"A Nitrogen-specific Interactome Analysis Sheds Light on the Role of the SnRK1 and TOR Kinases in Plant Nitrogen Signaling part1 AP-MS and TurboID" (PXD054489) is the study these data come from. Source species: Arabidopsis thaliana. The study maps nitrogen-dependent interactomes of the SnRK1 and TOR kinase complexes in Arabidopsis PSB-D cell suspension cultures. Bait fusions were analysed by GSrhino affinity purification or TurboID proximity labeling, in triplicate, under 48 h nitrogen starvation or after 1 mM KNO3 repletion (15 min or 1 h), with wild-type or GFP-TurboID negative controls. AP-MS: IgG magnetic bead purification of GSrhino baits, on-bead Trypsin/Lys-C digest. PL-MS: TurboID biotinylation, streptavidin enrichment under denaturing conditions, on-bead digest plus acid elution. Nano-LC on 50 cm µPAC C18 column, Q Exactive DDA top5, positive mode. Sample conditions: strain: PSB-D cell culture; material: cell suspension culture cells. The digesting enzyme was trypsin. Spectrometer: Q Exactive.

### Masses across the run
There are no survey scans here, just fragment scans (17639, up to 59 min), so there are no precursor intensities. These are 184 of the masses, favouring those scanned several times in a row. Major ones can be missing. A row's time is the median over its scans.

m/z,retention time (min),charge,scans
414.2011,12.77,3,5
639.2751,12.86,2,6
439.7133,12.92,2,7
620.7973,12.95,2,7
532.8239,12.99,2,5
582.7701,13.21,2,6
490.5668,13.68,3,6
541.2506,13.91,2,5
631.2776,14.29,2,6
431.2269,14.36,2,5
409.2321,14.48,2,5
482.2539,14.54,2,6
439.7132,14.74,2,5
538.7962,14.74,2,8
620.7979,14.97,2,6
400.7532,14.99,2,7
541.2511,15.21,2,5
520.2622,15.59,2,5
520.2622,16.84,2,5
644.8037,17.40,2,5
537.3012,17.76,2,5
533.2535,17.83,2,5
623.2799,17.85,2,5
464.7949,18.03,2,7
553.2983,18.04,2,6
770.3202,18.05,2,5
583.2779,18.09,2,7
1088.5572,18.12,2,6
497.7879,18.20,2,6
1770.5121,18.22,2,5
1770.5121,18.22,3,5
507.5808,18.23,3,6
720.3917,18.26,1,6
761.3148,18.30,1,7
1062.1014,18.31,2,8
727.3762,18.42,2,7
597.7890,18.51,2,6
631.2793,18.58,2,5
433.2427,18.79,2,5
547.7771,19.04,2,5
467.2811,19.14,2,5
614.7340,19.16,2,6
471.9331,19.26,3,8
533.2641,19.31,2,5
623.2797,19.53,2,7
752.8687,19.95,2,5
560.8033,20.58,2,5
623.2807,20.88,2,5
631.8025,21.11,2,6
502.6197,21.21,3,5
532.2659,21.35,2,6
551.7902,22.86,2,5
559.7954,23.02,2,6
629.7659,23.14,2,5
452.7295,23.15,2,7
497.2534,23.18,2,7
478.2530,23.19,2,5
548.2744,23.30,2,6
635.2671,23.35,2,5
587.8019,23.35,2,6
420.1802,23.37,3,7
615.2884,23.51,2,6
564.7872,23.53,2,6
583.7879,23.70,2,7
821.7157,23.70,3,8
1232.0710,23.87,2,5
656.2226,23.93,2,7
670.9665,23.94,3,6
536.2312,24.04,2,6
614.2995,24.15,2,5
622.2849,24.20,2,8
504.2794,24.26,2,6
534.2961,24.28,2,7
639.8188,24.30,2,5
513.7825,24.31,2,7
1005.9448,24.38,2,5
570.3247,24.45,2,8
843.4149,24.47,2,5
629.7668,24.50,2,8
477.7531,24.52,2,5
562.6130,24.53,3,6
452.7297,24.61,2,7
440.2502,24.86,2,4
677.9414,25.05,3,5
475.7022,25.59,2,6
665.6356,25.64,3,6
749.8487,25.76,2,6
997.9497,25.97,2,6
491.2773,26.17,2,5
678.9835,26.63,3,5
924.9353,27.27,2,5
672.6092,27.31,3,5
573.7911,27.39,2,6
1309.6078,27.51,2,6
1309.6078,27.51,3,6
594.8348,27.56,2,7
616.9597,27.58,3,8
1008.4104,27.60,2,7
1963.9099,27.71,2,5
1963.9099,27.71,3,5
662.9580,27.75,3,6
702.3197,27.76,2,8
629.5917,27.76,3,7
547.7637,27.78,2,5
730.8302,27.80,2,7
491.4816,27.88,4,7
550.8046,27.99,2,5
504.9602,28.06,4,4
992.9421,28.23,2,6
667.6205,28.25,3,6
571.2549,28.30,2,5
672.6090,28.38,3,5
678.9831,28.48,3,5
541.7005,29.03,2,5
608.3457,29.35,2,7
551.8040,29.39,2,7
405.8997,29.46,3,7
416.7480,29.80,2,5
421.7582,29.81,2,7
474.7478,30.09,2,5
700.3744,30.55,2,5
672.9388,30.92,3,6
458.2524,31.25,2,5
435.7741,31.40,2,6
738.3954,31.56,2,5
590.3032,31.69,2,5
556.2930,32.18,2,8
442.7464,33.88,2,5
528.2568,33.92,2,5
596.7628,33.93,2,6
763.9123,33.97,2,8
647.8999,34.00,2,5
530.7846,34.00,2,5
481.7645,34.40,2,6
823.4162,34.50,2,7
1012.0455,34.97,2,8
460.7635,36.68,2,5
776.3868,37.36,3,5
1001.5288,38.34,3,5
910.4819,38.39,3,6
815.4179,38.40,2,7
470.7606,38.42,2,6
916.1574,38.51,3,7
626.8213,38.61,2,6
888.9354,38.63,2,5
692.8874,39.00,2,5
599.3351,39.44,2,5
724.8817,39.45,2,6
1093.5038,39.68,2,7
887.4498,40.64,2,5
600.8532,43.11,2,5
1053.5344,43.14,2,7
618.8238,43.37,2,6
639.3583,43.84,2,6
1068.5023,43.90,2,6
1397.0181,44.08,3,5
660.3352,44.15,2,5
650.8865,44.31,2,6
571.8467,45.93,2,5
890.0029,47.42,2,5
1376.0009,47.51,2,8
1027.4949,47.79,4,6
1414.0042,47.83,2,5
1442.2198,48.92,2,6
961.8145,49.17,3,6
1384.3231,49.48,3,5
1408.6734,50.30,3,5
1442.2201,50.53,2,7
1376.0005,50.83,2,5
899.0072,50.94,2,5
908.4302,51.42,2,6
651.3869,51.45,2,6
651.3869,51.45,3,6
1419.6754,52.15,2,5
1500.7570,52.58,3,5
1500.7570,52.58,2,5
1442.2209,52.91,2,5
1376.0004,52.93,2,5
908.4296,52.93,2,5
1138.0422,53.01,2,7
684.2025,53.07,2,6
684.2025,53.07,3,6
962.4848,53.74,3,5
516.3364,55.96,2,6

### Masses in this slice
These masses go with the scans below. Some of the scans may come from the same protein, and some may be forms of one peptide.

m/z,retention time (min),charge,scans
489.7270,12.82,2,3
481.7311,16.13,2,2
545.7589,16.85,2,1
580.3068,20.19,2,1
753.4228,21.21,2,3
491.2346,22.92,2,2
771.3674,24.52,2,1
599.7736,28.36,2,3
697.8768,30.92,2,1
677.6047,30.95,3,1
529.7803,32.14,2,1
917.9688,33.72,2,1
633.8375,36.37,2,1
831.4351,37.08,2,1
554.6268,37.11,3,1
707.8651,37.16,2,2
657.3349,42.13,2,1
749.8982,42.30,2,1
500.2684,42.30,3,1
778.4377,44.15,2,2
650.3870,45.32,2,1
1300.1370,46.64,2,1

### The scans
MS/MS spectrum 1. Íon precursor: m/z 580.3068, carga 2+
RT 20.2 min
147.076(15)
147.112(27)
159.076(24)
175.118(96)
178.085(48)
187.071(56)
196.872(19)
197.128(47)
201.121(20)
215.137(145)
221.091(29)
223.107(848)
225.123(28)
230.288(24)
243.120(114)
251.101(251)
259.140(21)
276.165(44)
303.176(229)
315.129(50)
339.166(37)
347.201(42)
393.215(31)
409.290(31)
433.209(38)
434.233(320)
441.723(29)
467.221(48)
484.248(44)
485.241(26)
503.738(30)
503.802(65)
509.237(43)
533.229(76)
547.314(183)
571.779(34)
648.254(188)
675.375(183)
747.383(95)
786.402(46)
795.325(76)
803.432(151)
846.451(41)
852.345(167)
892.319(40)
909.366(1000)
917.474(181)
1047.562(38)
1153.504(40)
Top hit: ELNQQISATR
P(correct): 0.99
Other candidates: none
Protein: Tetratricopeptide repeat (TPR)-like superfamily protein (TRAPPC8, F4KCR0)
Labelled peaks: 175.12 -> y1; 215.14 -> a2; 225.12 -> b2-H2O; 259.14 -> y2-NH3; 276.17 -> y2; 339.17 -> b3-H2O; 347.20 -> y3; 393.22 -> y7-H2O++; 434.23 -> y4; 467.22 -> b4-H2O; 484.25 -> internal LNQQ; 547.31 -> y5; 675.38 -> y6; 786.40 -> y7-NH3; 803.43 -> y7; 917.47 -> y8

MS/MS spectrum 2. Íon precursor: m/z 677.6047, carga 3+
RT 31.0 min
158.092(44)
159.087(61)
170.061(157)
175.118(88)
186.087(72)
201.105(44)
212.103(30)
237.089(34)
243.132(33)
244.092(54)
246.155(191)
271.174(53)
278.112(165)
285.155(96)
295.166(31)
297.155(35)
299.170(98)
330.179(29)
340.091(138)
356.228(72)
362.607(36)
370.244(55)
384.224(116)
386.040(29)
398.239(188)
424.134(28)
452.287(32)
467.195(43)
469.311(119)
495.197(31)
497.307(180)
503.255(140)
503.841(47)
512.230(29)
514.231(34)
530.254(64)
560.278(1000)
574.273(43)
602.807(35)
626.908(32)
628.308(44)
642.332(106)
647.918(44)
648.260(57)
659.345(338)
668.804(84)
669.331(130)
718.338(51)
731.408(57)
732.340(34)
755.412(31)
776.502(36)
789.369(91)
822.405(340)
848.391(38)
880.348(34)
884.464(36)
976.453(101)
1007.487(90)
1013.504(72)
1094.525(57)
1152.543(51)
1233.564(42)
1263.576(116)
Top hit: no reliable match

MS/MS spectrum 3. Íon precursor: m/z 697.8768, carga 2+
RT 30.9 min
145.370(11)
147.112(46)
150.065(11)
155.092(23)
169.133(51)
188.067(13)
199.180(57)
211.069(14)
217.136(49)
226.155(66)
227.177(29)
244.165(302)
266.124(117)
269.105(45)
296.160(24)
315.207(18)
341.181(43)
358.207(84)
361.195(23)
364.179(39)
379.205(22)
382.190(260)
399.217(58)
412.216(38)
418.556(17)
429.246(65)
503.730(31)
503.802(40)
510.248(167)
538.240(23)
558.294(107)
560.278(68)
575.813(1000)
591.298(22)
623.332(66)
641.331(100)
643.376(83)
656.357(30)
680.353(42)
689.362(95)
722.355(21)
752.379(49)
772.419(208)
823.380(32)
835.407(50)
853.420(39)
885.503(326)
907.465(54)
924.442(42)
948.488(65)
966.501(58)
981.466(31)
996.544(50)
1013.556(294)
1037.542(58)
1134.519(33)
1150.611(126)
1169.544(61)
Top hit: LMHQIETIANPK
P(correct): 0.99
Other candidates: none
Protein: Autophagy-related protein 18a (ATG18A, Q93VB2)
Labelled peaks: 147.11 -> y1; 217.14 -> a2; 226.16 -> y2-H2O; 244.17 -> y2; 266.12 -> internal HQ; 269.11 -> internal MH; 341.18 -> y3-NH3; 358.21 -> y3; 364.18 -> b3-H2O; 379.21 -> internal HQI; 382.19 -> b3; 412.22 -> y4-NH3; 429.25 -> y4; 510.25 -> b4; 575.81 -> y10++; 623.33 -> b5; 641.33 -> y11++; 643.38 -> y6; 689.36 -> precursor-NH3++; 752.38 -> b6; 772.42 -> y7; 835.41 -> b7-H2O; 853.42 -> b7; 885.50 -> y8; 948.49 -> b8-H2O; 966.50 -> b8; 1013.56 -> y9; 1037.54 -> b9; 1150.61 -> y10

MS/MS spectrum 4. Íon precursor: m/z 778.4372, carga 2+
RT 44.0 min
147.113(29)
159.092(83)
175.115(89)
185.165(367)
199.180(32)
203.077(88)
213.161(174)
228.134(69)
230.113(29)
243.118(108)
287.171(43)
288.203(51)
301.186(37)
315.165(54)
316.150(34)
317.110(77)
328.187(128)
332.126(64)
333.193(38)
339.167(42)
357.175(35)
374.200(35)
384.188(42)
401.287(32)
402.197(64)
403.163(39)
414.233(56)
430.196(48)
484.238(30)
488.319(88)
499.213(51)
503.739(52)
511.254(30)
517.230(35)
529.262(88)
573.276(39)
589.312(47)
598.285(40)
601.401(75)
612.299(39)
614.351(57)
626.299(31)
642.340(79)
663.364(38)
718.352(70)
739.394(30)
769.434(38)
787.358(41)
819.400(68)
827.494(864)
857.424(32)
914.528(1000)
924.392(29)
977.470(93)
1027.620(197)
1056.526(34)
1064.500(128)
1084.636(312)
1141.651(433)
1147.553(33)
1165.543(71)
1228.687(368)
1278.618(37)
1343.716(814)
Top hit: VLDSGGLSPELSILR
P(correct): 0.99
Other candidates: none
Protein: Protein transport protein SEC31 homolog B (SEC31B, Q8L611)
Labelled peaks: 185.17 -> a2; 213.16 -> b2; 228.13 -> internal GGL; 288.20 -> y2; 315.17 -> internal SGGL; 316.15 -> internal LDS; 317.11 -> internal DSGG; 328.19 -> b3; 401.29 -> y3; 488.32 -> y4; 511.25 -> b6-H2O; 529.26 -> b6; 601.40 -> y5; 614.35 -> a7; 642.34 -> b7; 663.36 -> y13-H2O++; 769.43 -> precursor-H2O++; 827.49 -> y7; 914.53 -> y8; 1027.62 -> y9; 1084.64 -> y10; 1141.65 -> y11; 1228.69 -> y12; 1343.72 -> y13

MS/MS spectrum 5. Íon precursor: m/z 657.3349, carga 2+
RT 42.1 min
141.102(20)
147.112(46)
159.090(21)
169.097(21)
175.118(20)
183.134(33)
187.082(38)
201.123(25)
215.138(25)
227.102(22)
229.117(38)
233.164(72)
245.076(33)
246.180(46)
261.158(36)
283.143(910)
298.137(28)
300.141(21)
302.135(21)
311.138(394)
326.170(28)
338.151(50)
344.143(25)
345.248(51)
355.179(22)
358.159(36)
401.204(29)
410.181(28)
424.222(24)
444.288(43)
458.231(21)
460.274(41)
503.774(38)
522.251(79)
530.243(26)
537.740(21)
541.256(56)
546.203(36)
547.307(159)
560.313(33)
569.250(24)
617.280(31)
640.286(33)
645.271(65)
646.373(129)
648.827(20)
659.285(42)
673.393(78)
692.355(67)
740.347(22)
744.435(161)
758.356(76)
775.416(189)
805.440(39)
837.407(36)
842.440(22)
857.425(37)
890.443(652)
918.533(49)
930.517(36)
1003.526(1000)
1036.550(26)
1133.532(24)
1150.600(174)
Top hit: YFLDEVSDVVK
P(correct): 0.99
Other candidates: none
Protein: Probable alpha,alpha-trehalose-phosphate synthase [UDP-forming] 10 (TPS10, O80738)
Labelled peaks: 147.11 -> y1; 201.12 -> internal LD-CO; 229.12 -> internal LD; 233.16 -> internal FL-CO; 245.08 -> internal DE; 246.18 -> y2; 261.16 -> internal FL; 283.14 -> a2; 302.14 -> internal VSD; 311.14 -> b2; 344.14 -> internal DEV; 345.25 -> y3; 358.16 -> internal LDE; 401.20 -> internal VSDV; 424.22 -> b3; 460.27 -> y4; 547.31 -> y5; 646.37 -> y6; 775.42 -> y7; 890.44 -> y8; 1003.53 -> y9; 1150.60 -> y10

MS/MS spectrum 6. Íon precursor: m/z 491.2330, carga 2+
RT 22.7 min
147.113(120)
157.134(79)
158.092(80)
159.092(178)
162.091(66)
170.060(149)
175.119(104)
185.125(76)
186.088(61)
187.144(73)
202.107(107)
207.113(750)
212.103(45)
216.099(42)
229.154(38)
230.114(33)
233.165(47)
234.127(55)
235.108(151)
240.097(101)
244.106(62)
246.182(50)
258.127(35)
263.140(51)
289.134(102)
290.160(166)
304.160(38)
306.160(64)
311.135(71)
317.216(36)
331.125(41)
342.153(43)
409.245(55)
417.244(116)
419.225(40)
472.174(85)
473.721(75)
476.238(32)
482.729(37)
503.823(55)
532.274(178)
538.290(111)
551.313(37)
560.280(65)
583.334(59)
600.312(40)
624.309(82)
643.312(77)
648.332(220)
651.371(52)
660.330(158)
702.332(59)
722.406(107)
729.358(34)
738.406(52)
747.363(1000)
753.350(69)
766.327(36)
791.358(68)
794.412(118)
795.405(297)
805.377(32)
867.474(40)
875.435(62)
Top hit: SFSQDLER
P(correct): 0.99
Other candidates: none
Protein: Probable alpha,alpha-trehalose-phosphate synthase [UDP-forming] 10 (TPS10, O80738)
Labelled peaks: 158.09 -> y1-NH3; 175.12 -> y1; 207.11 -> a2; 216.10 -> internal SQ; 235.11 -> b2; 258.13 -> y4-NH3++; 304.16 -> y2; 331.13 -> internal SQD; 417.24 -> y3; 532.27 -> y4; 660.33 -> y5; 729.36 -> y6-H2O; 747.36 -> y6

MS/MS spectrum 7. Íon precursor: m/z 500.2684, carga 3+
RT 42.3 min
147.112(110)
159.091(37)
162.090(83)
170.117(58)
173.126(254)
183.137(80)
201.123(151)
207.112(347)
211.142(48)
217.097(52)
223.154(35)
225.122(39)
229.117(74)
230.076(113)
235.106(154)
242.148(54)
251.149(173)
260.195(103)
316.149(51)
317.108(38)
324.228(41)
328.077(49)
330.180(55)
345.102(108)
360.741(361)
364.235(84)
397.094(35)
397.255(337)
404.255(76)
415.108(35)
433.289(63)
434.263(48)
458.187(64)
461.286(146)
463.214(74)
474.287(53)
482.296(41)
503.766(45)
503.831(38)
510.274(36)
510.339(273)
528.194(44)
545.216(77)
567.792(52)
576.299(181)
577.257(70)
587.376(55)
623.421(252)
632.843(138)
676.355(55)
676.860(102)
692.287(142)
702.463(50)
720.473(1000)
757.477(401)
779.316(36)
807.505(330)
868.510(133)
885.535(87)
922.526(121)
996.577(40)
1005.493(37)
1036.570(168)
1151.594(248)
Top hit: FSLDNDSPLLHLK
P(correct): 0.99
Other candidates: none
Protein: Probable alpha,alpha-trehalose-phosphate synthase [UDP-forming] 10 (TPS10, O80738)
Labelled peaks: 147.11 -> y1; 173.13 -> internal SL-CO; 201.12 -> internal SL; 207.11 -> a2; 211.14 -> internal PL; 217.10 -> b2-H2O; 223.15 -> internal LH-CO; 229.12 -> internal LD; 230.08 -> internal DN; 235.11 -> b2; 251.15 -> internal LH; 260.20 -> y2; 316.15 -> internal SLD; 317.11 -> internal NDS; 324.23 -> internal PLL; 330.18 -> b3-H2O; 345.10 -> internal DND; 360.74 -> y6++; 364.24 -> internal LLH; 397.26 -> y3; 404.26 -> y7++; 458.19 -> internal LDND; 461.29 -> internal PLLH; 463.21 -> b4; 510.27 -> y9-NH3++; 510.34 -> y4; 567.79 -> y10-NH3++; 576.30 -> y10++; 577.26 -> b5; 623.42 -> y5; 632.84 -> y11++; 676.36 -> y12++; 692.29 -> b6; 720.47 -> y6; 779.32 -> b7; 807.51 -> y7; 922.53 -> y8; 1036.57 -> y9; 1151.59 -> y10

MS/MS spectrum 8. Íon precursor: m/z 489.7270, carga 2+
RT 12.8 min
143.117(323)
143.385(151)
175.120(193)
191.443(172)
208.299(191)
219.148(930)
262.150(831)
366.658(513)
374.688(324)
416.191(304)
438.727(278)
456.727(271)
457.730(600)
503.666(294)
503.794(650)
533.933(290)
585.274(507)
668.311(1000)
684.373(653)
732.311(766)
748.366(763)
Top hit: FVM[Oxidation]AHDSR
P(correct): 0.99
Other candidates: none
Protein: Autophagy-related protein 18a (ATG18A, Q93VB2)
Labelled peaks: 175.12 -> y1; 219.15 -> a2; 262.15 -> y2; 366.66 -> y6++; 416.19 -> y7++; 457.73 -> precursor-CH4SO++; 585.27 -> y5; 668.31 -> y6-CH4SO; 732.31 -> y6

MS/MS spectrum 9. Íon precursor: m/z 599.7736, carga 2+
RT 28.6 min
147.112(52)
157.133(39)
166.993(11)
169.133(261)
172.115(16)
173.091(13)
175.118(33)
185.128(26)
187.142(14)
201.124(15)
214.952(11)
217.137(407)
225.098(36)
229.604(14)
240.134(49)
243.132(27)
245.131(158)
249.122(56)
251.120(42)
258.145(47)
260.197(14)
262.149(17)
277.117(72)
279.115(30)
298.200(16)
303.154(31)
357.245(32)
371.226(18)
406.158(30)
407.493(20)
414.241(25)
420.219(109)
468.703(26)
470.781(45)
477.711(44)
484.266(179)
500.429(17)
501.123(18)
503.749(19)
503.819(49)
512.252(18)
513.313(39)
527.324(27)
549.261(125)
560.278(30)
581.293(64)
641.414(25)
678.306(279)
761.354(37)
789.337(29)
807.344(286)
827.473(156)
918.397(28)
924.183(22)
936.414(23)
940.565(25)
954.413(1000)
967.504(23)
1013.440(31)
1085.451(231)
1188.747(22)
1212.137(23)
Top hit: IMFEEEGTSR
P(correct): 0.99
Other candidates: none
Protein: Protein transport protein SEC31 homolog B (SEC31B, Q8L611)
Labelled peaks: 175.12 -> y1; 217.14 -> a2; 245.13 -> b2; 249.12 -> internal FE-CO; 251.12 -> internal MF-CO; 262.15 -> y2; 277.12 -> internal FE; 279.12 -> internal MF; 406.16 -> internal FEE; 420.22 -> y4; 468.70 -> y8-H2O++; 477.71 -> y8++; 549.26 -> y5; 678.31 -> y6; 789.34 -> y7-H2O; 807.34 -> y7; 954.41 -> y8; 1085.45 -> y9

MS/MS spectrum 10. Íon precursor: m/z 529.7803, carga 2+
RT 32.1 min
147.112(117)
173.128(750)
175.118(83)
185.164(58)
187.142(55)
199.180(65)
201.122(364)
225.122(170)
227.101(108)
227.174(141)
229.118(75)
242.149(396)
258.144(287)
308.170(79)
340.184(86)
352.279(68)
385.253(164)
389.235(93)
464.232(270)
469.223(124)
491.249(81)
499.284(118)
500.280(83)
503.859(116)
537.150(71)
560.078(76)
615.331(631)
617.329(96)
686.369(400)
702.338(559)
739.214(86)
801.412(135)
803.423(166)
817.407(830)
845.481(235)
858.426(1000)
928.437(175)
Top hit: LQMAPELEK
P(correct): 0.90
Other candidates: none
Labelled peaks: 147.11 -> y1; 225.12 -> b2-NH3; 227.10 -> internal PE; 242.15 -> b2; 258.14 -> y2-H2O; 308.17 -> y5++; 340.18 -> internal PEL; 389.24 -> y3; 464.23 -> y8-H2O++; 469.22 -> internal PELE; 615.33 -> y5; 686.37 -> y6; 817.41 -> y7; 928.44 -> y8-NH3
Probable second peptide in the scan: SLGVSDDLPR (2+, m/z 529.78): 175.12 -> y1; 201.12 -> b2; 385.25 -> y3; 500.28 -> y4; 702.34 -> y6; 858.43 -> y8

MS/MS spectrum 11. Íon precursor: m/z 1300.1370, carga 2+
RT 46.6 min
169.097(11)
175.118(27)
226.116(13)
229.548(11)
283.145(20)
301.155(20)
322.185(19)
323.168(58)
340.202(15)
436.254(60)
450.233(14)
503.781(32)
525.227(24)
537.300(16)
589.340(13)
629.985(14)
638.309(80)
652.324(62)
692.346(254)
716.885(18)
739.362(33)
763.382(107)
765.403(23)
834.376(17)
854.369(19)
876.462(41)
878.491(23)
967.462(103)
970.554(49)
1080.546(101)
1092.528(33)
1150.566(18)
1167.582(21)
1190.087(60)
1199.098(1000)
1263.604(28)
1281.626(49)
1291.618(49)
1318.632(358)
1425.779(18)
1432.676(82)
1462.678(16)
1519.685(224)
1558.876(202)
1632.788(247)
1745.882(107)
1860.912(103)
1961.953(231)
Top hit: SDPPQITDILSNPESEIAPSWFR
P(correct): 0.99
Other candidates: none
Protein: Tetratricopeptide repeat (TPR)-like superfamily protein (TRAPPC8, F4KCR0)
Labelled peaks: 169.10 -> internal AP; 175.12 -> y1; 226.12 -> internal PQ; 322.19 -> y2; 323.17 -> internal PPQ; 436.25 -> internal PPQI; 525.23 -> b5; 537.30 -> internal PPQIT; 638.31 -> b6; 652.32 -> internal PPQITD; 692.35 -> y5; 739.36 -> b7; 763.38 -> y6; 876.46 -> y7; 967.46 -> b9; 1080.55 -> b10; 1092.53 -> y9; 1150.57 -> y20++; 1167.58 -> b11; 1190.09 -> y21-H2O++; 1199.10 -> y21++; 1263.60 -> b12-H2O; 1281.63 -> b12; 1291.62 -> precursor-NH3++; 1318.63 -> y11; 1432.68 -> y12; 1632.79 -> y14; 1745.88 -> y15; 1860.91 -> y16; 1961.95 -> y17

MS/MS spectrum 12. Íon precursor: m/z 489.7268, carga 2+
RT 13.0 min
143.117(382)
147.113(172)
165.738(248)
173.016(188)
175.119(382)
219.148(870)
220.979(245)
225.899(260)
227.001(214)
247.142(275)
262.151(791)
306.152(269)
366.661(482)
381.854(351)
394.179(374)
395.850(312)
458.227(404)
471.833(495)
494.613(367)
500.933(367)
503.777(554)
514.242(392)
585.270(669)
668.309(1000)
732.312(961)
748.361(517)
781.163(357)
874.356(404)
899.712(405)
Same precursor as scan 8 and at about the same time. The peaks in common include that scan's y1, y2, y5, y6 and y6++.
Top hit: FVM[Oxidation]AHDSR
P(correct): 0.99
Other candidates: none
Protein: Autophagy-related protein 18a (ATG18A, Q93VB2)
Labelled peaks: 175.12 -> y1; 219.15 -> a2; 247.14 -> b2; 262.15 -> y2; 366.66 -> y6++; 394.18 -> b3; 514.24 -> y4; 585.27 -> y5; 668.31 -> y6-CH4SO; 732.31 -> y6

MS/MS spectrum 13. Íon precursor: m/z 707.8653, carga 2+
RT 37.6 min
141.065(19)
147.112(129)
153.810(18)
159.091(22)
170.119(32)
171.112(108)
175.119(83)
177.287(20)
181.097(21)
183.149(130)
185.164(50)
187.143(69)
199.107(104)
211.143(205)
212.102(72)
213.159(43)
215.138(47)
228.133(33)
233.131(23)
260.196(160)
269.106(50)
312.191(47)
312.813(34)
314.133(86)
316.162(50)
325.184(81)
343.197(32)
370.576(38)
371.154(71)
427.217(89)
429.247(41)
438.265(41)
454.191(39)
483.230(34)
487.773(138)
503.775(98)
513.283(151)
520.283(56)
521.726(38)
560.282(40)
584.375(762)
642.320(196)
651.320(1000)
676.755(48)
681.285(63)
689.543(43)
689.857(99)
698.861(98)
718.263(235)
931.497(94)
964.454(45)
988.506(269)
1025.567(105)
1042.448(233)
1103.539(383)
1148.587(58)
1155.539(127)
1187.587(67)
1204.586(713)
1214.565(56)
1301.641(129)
Top hit: LPTDGTMDPNILK
P(correct): 0.99
Other candidates: none
Protein: Tetratricopeptide repeat (TPR)-like superfamily protein (TRAPPC8, F4KCR0)
Labelled peaks: 147.11 -> y1; 171.11 -> internal PT-CO; 181.10 -> internal PT-H2O; 183.15 -> a2; 199.11 -> internal PT; 211.14 -> b2; 212.10 -> internal PN; 228.13 -> internal NI; 260.20 -> y2; 312.19 -> b3; 314.13 -> internal PTD; 325.18 -> internal PNI; 371.15 -> internal PTDG; 427.22 -> b4; 584.38 -> y5; 642.32 -> y12-H2O++; 651.32 -> y12++; 698.86 -> precursor-H2O++; 931.50 -> y8; 988.51 -> y9; 1042.45 -> b10; 1103.54 -> y10; 1155.54 -> b11; 1204.59 -> y11; 1301.64 -> y12

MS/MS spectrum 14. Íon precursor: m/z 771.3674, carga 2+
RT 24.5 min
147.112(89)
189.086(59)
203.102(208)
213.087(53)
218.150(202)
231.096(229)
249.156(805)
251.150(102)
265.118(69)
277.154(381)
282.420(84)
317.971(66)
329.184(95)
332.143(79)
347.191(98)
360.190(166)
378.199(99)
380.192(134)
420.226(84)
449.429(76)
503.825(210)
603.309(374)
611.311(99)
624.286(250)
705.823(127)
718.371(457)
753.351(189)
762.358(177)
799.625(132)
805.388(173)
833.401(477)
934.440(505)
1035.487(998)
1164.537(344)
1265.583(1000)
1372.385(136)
Top hit: LYTETTDGSNIEAK
P(correct): 0.99
Other candidates: none
Protein: Probable alpha,alpha-trehalose-phosphate synthase [UDP-forming] 10 (TPS10, O80738)
Labelled peaks: 147.11 -> y1; 203.10 -> internal TT; 213.09 -> internal TE-H2O; 218.15 -> y2; 231.10 -> internal TE; 249.16 -> a2; 265.12 -> internal YT; 277.15 -> b2; 329.18 -> y3-H2O; 332.14 -> internal TET; 347.19 -> y3; 360.19 -> b3-H2O; 378.20 -> b3; 624.29 -> y12-H2O++; 705.82 -> y13-H2O++; 718.37 -> y7; 762.36 -> precursor-H2O++; 833.40 -> y8; 934.44 -> y9; 1035.49 -> y10; 1164.54 -> y11; 1265.58 -> y12

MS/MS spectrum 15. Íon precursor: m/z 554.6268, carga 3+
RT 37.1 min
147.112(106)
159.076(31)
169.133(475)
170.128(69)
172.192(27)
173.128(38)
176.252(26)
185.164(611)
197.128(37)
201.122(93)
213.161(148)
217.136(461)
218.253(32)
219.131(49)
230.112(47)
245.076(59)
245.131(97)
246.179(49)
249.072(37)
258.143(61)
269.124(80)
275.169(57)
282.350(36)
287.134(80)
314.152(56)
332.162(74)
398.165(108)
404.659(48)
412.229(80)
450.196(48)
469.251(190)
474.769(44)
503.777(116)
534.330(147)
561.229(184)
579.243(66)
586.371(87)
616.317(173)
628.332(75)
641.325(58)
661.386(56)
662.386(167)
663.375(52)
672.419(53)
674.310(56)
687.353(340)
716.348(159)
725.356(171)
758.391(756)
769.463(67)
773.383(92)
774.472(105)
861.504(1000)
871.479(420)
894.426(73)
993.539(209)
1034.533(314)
Top hit: LVEGTQYIAAFGHQK
P(correct): 0.99
Other candidates: none
Protein: Autophagy-related protein 18a (ATG18A, Q93VB2)
Labelled peaks: 147.11 -> y1; 159.08 -> internal GT; 185.16 -> a2; 213.16 -> b2; 230.11 -> internal TQ; 258.14 -> y2-NH3; 269.12 -> internal GTQ-H2O; 275.17 -> y2; 287.13 -> internal GTQ; 412.23 -> y3; 450.20 -> internal GTQY; 469.25 -> y4; 616.32 -> y5; 628.33 -> b6; 687.35 -> y6; 716.35 -> y13-H2O++; 725.36 -> y13++; 758.39 -> y7; 773.38 -> b7-H2O; 871.48 -> y8; 1034.53 -> y9

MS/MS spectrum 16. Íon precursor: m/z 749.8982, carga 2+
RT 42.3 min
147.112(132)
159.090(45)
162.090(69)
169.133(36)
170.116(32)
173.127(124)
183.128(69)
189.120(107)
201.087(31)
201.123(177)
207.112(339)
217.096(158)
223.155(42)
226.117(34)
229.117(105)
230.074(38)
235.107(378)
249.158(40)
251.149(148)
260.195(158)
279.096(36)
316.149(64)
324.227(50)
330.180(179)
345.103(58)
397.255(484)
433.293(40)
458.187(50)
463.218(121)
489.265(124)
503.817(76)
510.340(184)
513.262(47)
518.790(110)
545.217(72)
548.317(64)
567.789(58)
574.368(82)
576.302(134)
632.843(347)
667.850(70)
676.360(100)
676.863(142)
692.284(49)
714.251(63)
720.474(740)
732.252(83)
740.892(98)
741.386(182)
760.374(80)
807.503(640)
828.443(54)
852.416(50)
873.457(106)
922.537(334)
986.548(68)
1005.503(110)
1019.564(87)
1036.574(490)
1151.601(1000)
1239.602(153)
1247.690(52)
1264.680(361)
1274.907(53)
Same neutral mass as scan 7, at another charge and at about the same time. The peaks in common include that scan's y6, y7, y8, y9, y10, y10++, y11++ and y12++.
Top hit: FSLDNDSPLLHLK
P(correct): 0.99
Other candidates: none
Protein: Probable alpha,alpha-trehalose-phosphate synthase [UDP-forming] 10 (TPS10, O80738)
Labelled peaks: 147.11 -> y1; 173.13 -> internal SL-CO; 201.12 -> internal SL; 207.11 -> a2; 217.10 -> b2-H2O; 223.16 -> internal LH-CO; 229.12 -> internal LD; 230.07 -> internal DN; 235.11 -> b2; 251.15 -> internal LH; 260.20 -> y2; 316.15 -> internal SLD; 324.23 -> internal PLL; 330.18 -> b3-H2O; 345.10 -> internal DND; 397.26 -> y3; 458.19 -> internal LDND; 463.22 -> b4; 510.34 -> y4; 518.79 -> y9++; 567.79 -> y10-NH3++; 574.37 -> internal PLLHL; 576.30 -> y10++; 632.84 -> y11++; 676.36 -> y12++; 676.86 -> y12++ isotope; 692.28 -> b6; 720.47 -> y6; 740.89 -> precursor-H2O++; 741.39 -> precursor-NH3++; 807.50 -> y7; 922.54 -> y8; 1036.57 -> y9; 1151.60 -> y10; 1239.60 -> b11; 1264.68 -> y11

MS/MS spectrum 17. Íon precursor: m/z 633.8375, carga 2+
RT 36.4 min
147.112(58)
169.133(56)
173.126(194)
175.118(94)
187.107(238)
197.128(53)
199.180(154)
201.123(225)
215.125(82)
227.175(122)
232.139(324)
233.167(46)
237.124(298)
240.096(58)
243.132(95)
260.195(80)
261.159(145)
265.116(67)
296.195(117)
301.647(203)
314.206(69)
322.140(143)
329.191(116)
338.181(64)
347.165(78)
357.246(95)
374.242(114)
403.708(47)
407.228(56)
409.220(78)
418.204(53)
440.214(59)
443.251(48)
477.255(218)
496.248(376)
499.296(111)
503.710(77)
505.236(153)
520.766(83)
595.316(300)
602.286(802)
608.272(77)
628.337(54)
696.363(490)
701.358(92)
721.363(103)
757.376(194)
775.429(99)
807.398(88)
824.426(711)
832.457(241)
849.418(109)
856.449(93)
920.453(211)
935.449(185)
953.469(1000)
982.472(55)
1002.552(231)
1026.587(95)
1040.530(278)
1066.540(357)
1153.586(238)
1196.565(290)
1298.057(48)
Top hit: LSIEQTVSAYR
P(correct): 0.99
Other candidates: none
Protein: Probable alpha,alpha-trehalose-phosphate synthase [UDP-forming] 10 (TPS10, O80738)
Labelled peaks: 173.13 -> a2; 175.12 -> y1; 187.11 -> internal VS; 201.12 -> b2; 243.13 -> internal IE; 296.20 -> b3-H2O; 314.21 -> b3; 322.14 -> internal SAY; 338.18 -> y2; 403.71 -> y7-H2O++; 409.22 -> y3; 443.25 -> b4; 496.25 -> y4; 595.32 -> y5; 696.36 -> y6; 807.40 -> y7-NH3; 824.43 -> y7; 935.45 -> y8-H2O; 953.47 -> y8; 1066.54 -> y9; 1153.59 -> y10
Probable second peptide in the scan: LLSPVEEGLPGR (2+, m/z 633.86): 227.18 -> b2; 232.14 -> y2; 329.19 -> y3; 499.30 -> y5; 628.34 -> y6; 757.38 -> y7; 856.45 -> y8; 1040.53 -> y10

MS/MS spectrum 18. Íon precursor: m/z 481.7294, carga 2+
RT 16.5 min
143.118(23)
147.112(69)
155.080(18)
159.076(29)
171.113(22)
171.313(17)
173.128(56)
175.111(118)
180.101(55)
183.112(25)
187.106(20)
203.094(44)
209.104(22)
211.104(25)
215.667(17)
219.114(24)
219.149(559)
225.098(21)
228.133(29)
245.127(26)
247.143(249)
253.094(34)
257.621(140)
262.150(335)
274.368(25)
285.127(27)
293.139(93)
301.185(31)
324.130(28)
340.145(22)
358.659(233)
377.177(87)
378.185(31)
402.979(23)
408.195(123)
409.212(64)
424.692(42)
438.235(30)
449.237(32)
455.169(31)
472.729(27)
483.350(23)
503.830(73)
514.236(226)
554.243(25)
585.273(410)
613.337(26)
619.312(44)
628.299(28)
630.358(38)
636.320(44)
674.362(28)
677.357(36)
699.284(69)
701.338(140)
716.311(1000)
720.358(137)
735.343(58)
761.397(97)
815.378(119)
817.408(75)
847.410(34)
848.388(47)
Relative to scan 12, the neutral mass is about 15.99 Da lighter. Shared peaks include scan 12's b2, y2, y4 and y5. Shifted by that mass, divided by the ion's charge: scan 12's b3 to 378.19, y6 to 716.31, y6++ to 358.66.
Top hit: FVMAHDSR
P(correct): 0.99
Other candidates: none
Protein: Autophagy-related protein 18a (ATG18A, Q93VB2)
Labelled peaks: 209.10 -> internal AH; 219.15 -> a2; 225.10 -> internal HD-CO; 245.13 -> y2-NH3; 247.14 -> b2; 253.09 -> internal HD; 257.62 -> y4++; 262.15 -> y2; 293.14 -> y5++; 324.13 -> internal AHD; 340.15 -> internal MAH; 358.66 -> y6++; 377.18 -> y3; 378.19 -> b3; 408.20 -> y7++; 455.17 -> internal MAHD; 514.24 -> y4; 585.27 -> y5; 699.28 -> y6-NH3; 716.31 -> y6; 815.38 -> y7

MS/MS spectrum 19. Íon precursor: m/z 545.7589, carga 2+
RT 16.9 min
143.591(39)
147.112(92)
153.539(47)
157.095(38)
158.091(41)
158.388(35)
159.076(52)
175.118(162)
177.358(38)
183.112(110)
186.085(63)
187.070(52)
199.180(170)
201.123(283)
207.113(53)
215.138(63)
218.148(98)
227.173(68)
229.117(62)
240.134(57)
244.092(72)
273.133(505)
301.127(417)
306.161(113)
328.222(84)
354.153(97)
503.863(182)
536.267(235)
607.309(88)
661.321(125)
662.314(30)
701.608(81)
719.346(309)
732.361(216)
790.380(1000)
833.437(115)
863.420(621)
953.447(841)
Top hit: HYAGVQEMR
P(correct): 0.99
Other candidates: none
Protein: Tetratricopeptide repeat (TPR)-like superfamily protein (TRAPPC8, F4KCR0)
Labelled peaks: 157.10 -> internal GV; 158.09 -> y1-NH3; 175.12 -> y1; 273.13 -> a2; 301.13 -> b2; 306.16 -> y2; 354.15 -> b3-H2O; 719.35 -> y6; 790.38 -> y7; 953.45 -> y8

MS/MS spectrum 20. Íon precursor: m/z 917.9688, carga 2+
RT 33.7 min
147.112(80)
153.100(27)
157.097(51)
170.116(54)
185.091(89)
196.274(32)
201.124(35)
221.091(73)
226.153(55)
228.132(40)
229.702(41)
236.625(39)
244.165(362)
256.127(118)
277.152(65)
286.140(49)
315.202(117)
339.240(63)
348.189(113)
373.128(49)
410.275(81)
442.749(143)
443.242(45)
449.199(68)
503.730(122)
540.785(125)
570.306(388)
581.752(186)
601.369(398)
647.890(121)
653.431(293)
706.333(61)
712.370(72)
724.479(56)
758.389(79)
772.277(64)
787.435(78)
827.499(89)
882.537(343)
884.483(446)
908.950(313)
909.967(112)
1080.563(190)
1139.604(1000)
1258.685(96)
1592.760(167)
Top hit: YGVEENNFGTAPLKAPK
P(correct): 0.99
Other candidates: none
Protein: Protein transport protein SEC31 homolog B (SEC31B, Q8L611)
Labelled peaks: 147.11 -> y1; 221.09 -> b2; 226.15 -> y2-H2O; 244.17 -> y2; 286.14 -> internal GVE; 315.20 -> y3; 339.24 -> internal PLK; 410.28 -> internal APLK; 449.20 -> b4; 653.43 -> y6; 758.39 -> y14++; 882.54 -> y9

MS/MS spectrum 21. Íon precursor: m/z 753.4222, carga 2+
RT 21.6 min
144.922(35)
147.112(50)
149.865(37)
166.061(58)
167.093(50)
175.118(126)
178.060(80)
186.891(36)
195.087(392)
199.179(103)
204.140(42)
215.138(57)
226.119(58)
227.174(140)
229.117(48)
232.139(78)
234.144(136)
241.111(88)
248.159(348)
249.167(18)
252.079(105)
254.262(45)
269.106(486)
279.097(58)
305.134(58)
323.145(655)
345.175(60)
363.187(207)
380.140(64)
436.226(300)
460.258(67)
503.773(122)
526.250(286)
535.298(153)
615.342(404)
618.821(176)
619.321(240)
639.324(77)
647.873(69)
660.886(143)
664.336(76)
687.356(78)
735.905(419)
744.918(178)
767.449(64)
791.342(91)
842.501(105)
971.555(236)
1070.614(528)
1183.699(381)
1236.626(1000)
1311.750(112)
Top hit: GHQIVEVKPQGVSK
P(correct): 0.98
Other candidates: none
Protein: Probable alpha,alpha-trehalose-phosphate synthase [UDP-forming] 10 (TPS10, O80738)
Labelled peaks: 147.11 -> y1; 167.09 -> a2; 195.09 -> b2; 226.12 -> internal PQ; 229.12 -> internal VE; 234.14 -> y2; 305.13 -> b3-H2O; 323.15 -> b3; 436.23 -> b4; 535.30 -> b5; 615.34 -> y6; 647.87 -> y12-NH3++; 664.34 -> b6; 842.50 -> y8; 971.56 -> y9; 1070.61 -> y10; 1183.70 -> y11; 1311.75 -> y12

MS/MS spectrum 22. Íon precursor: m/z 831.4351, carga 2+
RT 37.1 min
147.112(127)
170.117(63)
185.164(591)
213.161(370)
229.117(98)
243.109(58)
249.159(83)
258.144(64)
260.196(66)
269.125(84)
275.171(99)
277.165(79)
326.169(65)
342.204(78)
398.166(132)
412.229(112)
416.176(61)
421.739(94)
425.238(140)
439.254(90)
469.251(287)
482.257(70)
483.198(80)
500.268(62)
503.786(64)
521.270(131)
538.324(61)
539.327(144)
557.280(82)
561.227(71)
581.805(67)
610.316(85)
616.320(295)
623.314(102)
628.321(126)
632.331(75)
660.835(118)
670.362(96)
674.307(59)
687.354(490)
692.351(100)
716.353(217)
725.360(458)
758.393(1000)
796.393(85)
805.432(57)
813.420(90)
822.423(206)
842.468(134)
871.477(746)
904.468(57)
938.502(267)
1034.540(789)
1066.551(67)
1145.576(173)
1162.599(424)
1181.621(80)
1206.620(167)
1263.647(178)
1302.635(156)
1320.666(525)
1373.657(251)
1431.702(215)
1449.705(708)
Same neutral mass as scan 15, in a different charge state and at about the same time. The peaks in common include scan 15's y3, y4, y5, y6, y7, y8, y9 and y13++.
Top hit: LVEGTQYIAAFGHQK
P(correct): 0.99
Other candidates: none
Protein: Autophagy-related protein 18a (ATG18A, Q93VB2)
Labelled peaks: 147.11 -> y1; 185.16 -> a2; 213.16 -> b2; 229.12 -> internal VE; 258.14 -> y2-NH3; 275.17 -> y2; 342.20 -> b3; 412.23 -> y3; 416.18 -> internal EGTQ; 469.25 -> y4; 482.26 -> b5-H2O; 500.27 -> b5; 581.81 -> y10++; 610.32 -> b6-H2O; 616.32 -> y5; 623.31 -> y11-H2O++; 628.32 -> b6; 632.33 -> y11++; 660.84 -> y12++; 687.35 -> y6; 716.35 -> y13-H2O++; 725.36 -> y13++; 758.39 -> y7; 822.42 -> precursor-H2O++; 871.48 -> y8; 904.47 -> b8; 1034.54 -> y9; 1145.58 -> y10-NH3; 1162.60 -> y10; 1263.65 -> y11; 1320.67 -> y12; 1431.70 -> y13-H2O; 1449.71 -> y13

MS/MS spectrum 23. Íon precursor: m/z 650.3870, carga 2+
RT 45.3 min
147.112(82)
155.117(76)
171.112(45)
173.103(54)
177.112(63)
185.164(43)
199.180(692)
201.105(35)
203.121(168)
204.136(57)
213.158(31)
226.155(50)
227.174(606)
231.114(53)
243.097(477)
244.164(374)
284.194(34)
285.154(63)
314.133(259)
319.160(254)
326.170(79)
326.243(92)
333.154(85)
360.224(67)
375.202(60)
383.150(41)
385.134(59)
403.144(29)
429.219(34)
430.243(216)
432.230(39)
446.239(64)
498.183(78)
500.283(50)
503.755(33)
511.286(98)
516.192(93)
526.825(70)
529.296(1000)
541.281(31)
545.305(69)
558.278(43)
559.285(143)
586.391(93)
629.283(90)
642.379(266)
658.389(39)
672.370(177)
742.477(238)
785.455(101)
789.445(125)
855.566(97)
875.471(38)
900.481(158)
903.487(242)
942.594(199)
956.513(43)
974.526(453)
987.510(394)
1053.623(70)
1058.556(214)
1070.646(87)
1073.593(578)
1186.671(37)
Top hit: IIVANFLPLN[Deamidated]GK
P(correct): 0.98
Other candidates: none
Protein: Probable alpha,alpha-trehalose-phosphate synthase [UDP-forming] 10 (TPS10, O80738)
Labelled peaks: 147.11 -> y1; 171.11 -> internal VA; 185.16 -> internal IV-CO; 199.18 -> a2; 204.14 -> y2; 213.16 -> internal IV; 227.17 -> b2; 284.19 -> internal IVA; 285.15 -> internal VAN; 319.16 -> y3; 326.17 -> internal PLN[Deamidated]; 326.24 -> b3; 333.15 -> internal ANF; 375.20 -> internal NFL; 446.24 -> internal ANFL; 529.30 -> y5; 642.38 -> y6; 658.39 -> b6; 789.45 -> y7; 903.49 -> y8; 974.53 -> y9; 1073.59 -> y10; 1186.67 -> y11

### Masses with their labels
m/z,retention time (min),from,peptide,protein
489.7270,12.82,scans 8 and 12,FVM[Oxidation]AHDSR,ATG18A
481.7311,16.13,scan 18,FVMAHDSR,ATG18A
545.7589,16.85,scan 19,HYAGVQEMR,TRAPPC8
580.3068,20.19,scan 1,ELNQQISATR,TRAPPC8
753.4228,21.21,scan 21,GHQIVEVKPQGVSK,TPS10
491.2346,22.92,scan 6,SFSQDLER,TPS10
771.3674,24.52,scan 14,LYTETTDGSNIEAK,TPS10
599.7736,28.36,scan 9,IMFEEEGTSR,SEC31B
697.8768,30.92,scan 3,LMHQIETIANPK,ATG18A
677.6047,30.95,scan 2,no label,-
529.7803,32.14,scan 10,LQMAPELEK,-
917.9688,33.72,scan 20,YGVEENNFGTAPLKAPK,SEC31B
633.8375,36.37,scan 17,LSIEQTVSAYR,TPS10
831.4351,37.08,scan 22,LVEGTQYIAAFGHQK,ATG18A
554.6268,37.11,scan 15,LVEGTQYIAAFGHQK,ATG18A
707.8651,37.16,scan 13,LPTDGTMDPNILK,TRAPPC8
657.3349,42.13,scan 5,YFLDEVSDVVK,TPS10
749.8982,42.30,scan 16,FSLDNDSPLLHLK,TPS10
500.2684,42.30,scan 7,FSLDNDSPLLHLK,TPS10
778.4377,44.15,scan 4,VLDSGGLSPELSILR,SEC31B
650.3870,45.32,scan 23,IIVANFLPLN[Deamidated]GK,TPS10
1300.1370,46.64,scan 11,SDPPQITDILSNPESEIAPSWFR,TRAPPC8

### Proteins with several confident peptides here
- Scans 1, 11, 13 and 19: 4 peptides of Tetratricopeptide repeat (TPR)-like superfamily protein (TRAPPC8, F4KCR0). These scans cover residues 109-131, 179-191, 289-298 and 370-378 of its 1272 residues.
- Scans 3, 8, 12, 15, 18 and 22: 3 peptides of Autophagy-related protein 18a (ATG18A, Q93VB2). These scans cover residues 196-207, 243-250 and 371-385 of its 425 residues.
- Scans 4, 9 and 20: 3 peptides of Protein transport protein SEC31 homolog B (SEC31B, Q8L611). These scans cover residues 342-358, 448-457 and 763-777 of its 1104 residues.
- Scans 5, 6, 7, 14, 16, 17, 21 and 23: 7 peptides of Probable alpha,alpha-trehalose-phosphate synthase [UDP-forming] 10 (TPS10, O80738). These scans cover residues 62-73, 83-95, 539-546, 577-587, 691-704, 745-758 and 824-834 of its 861 residues.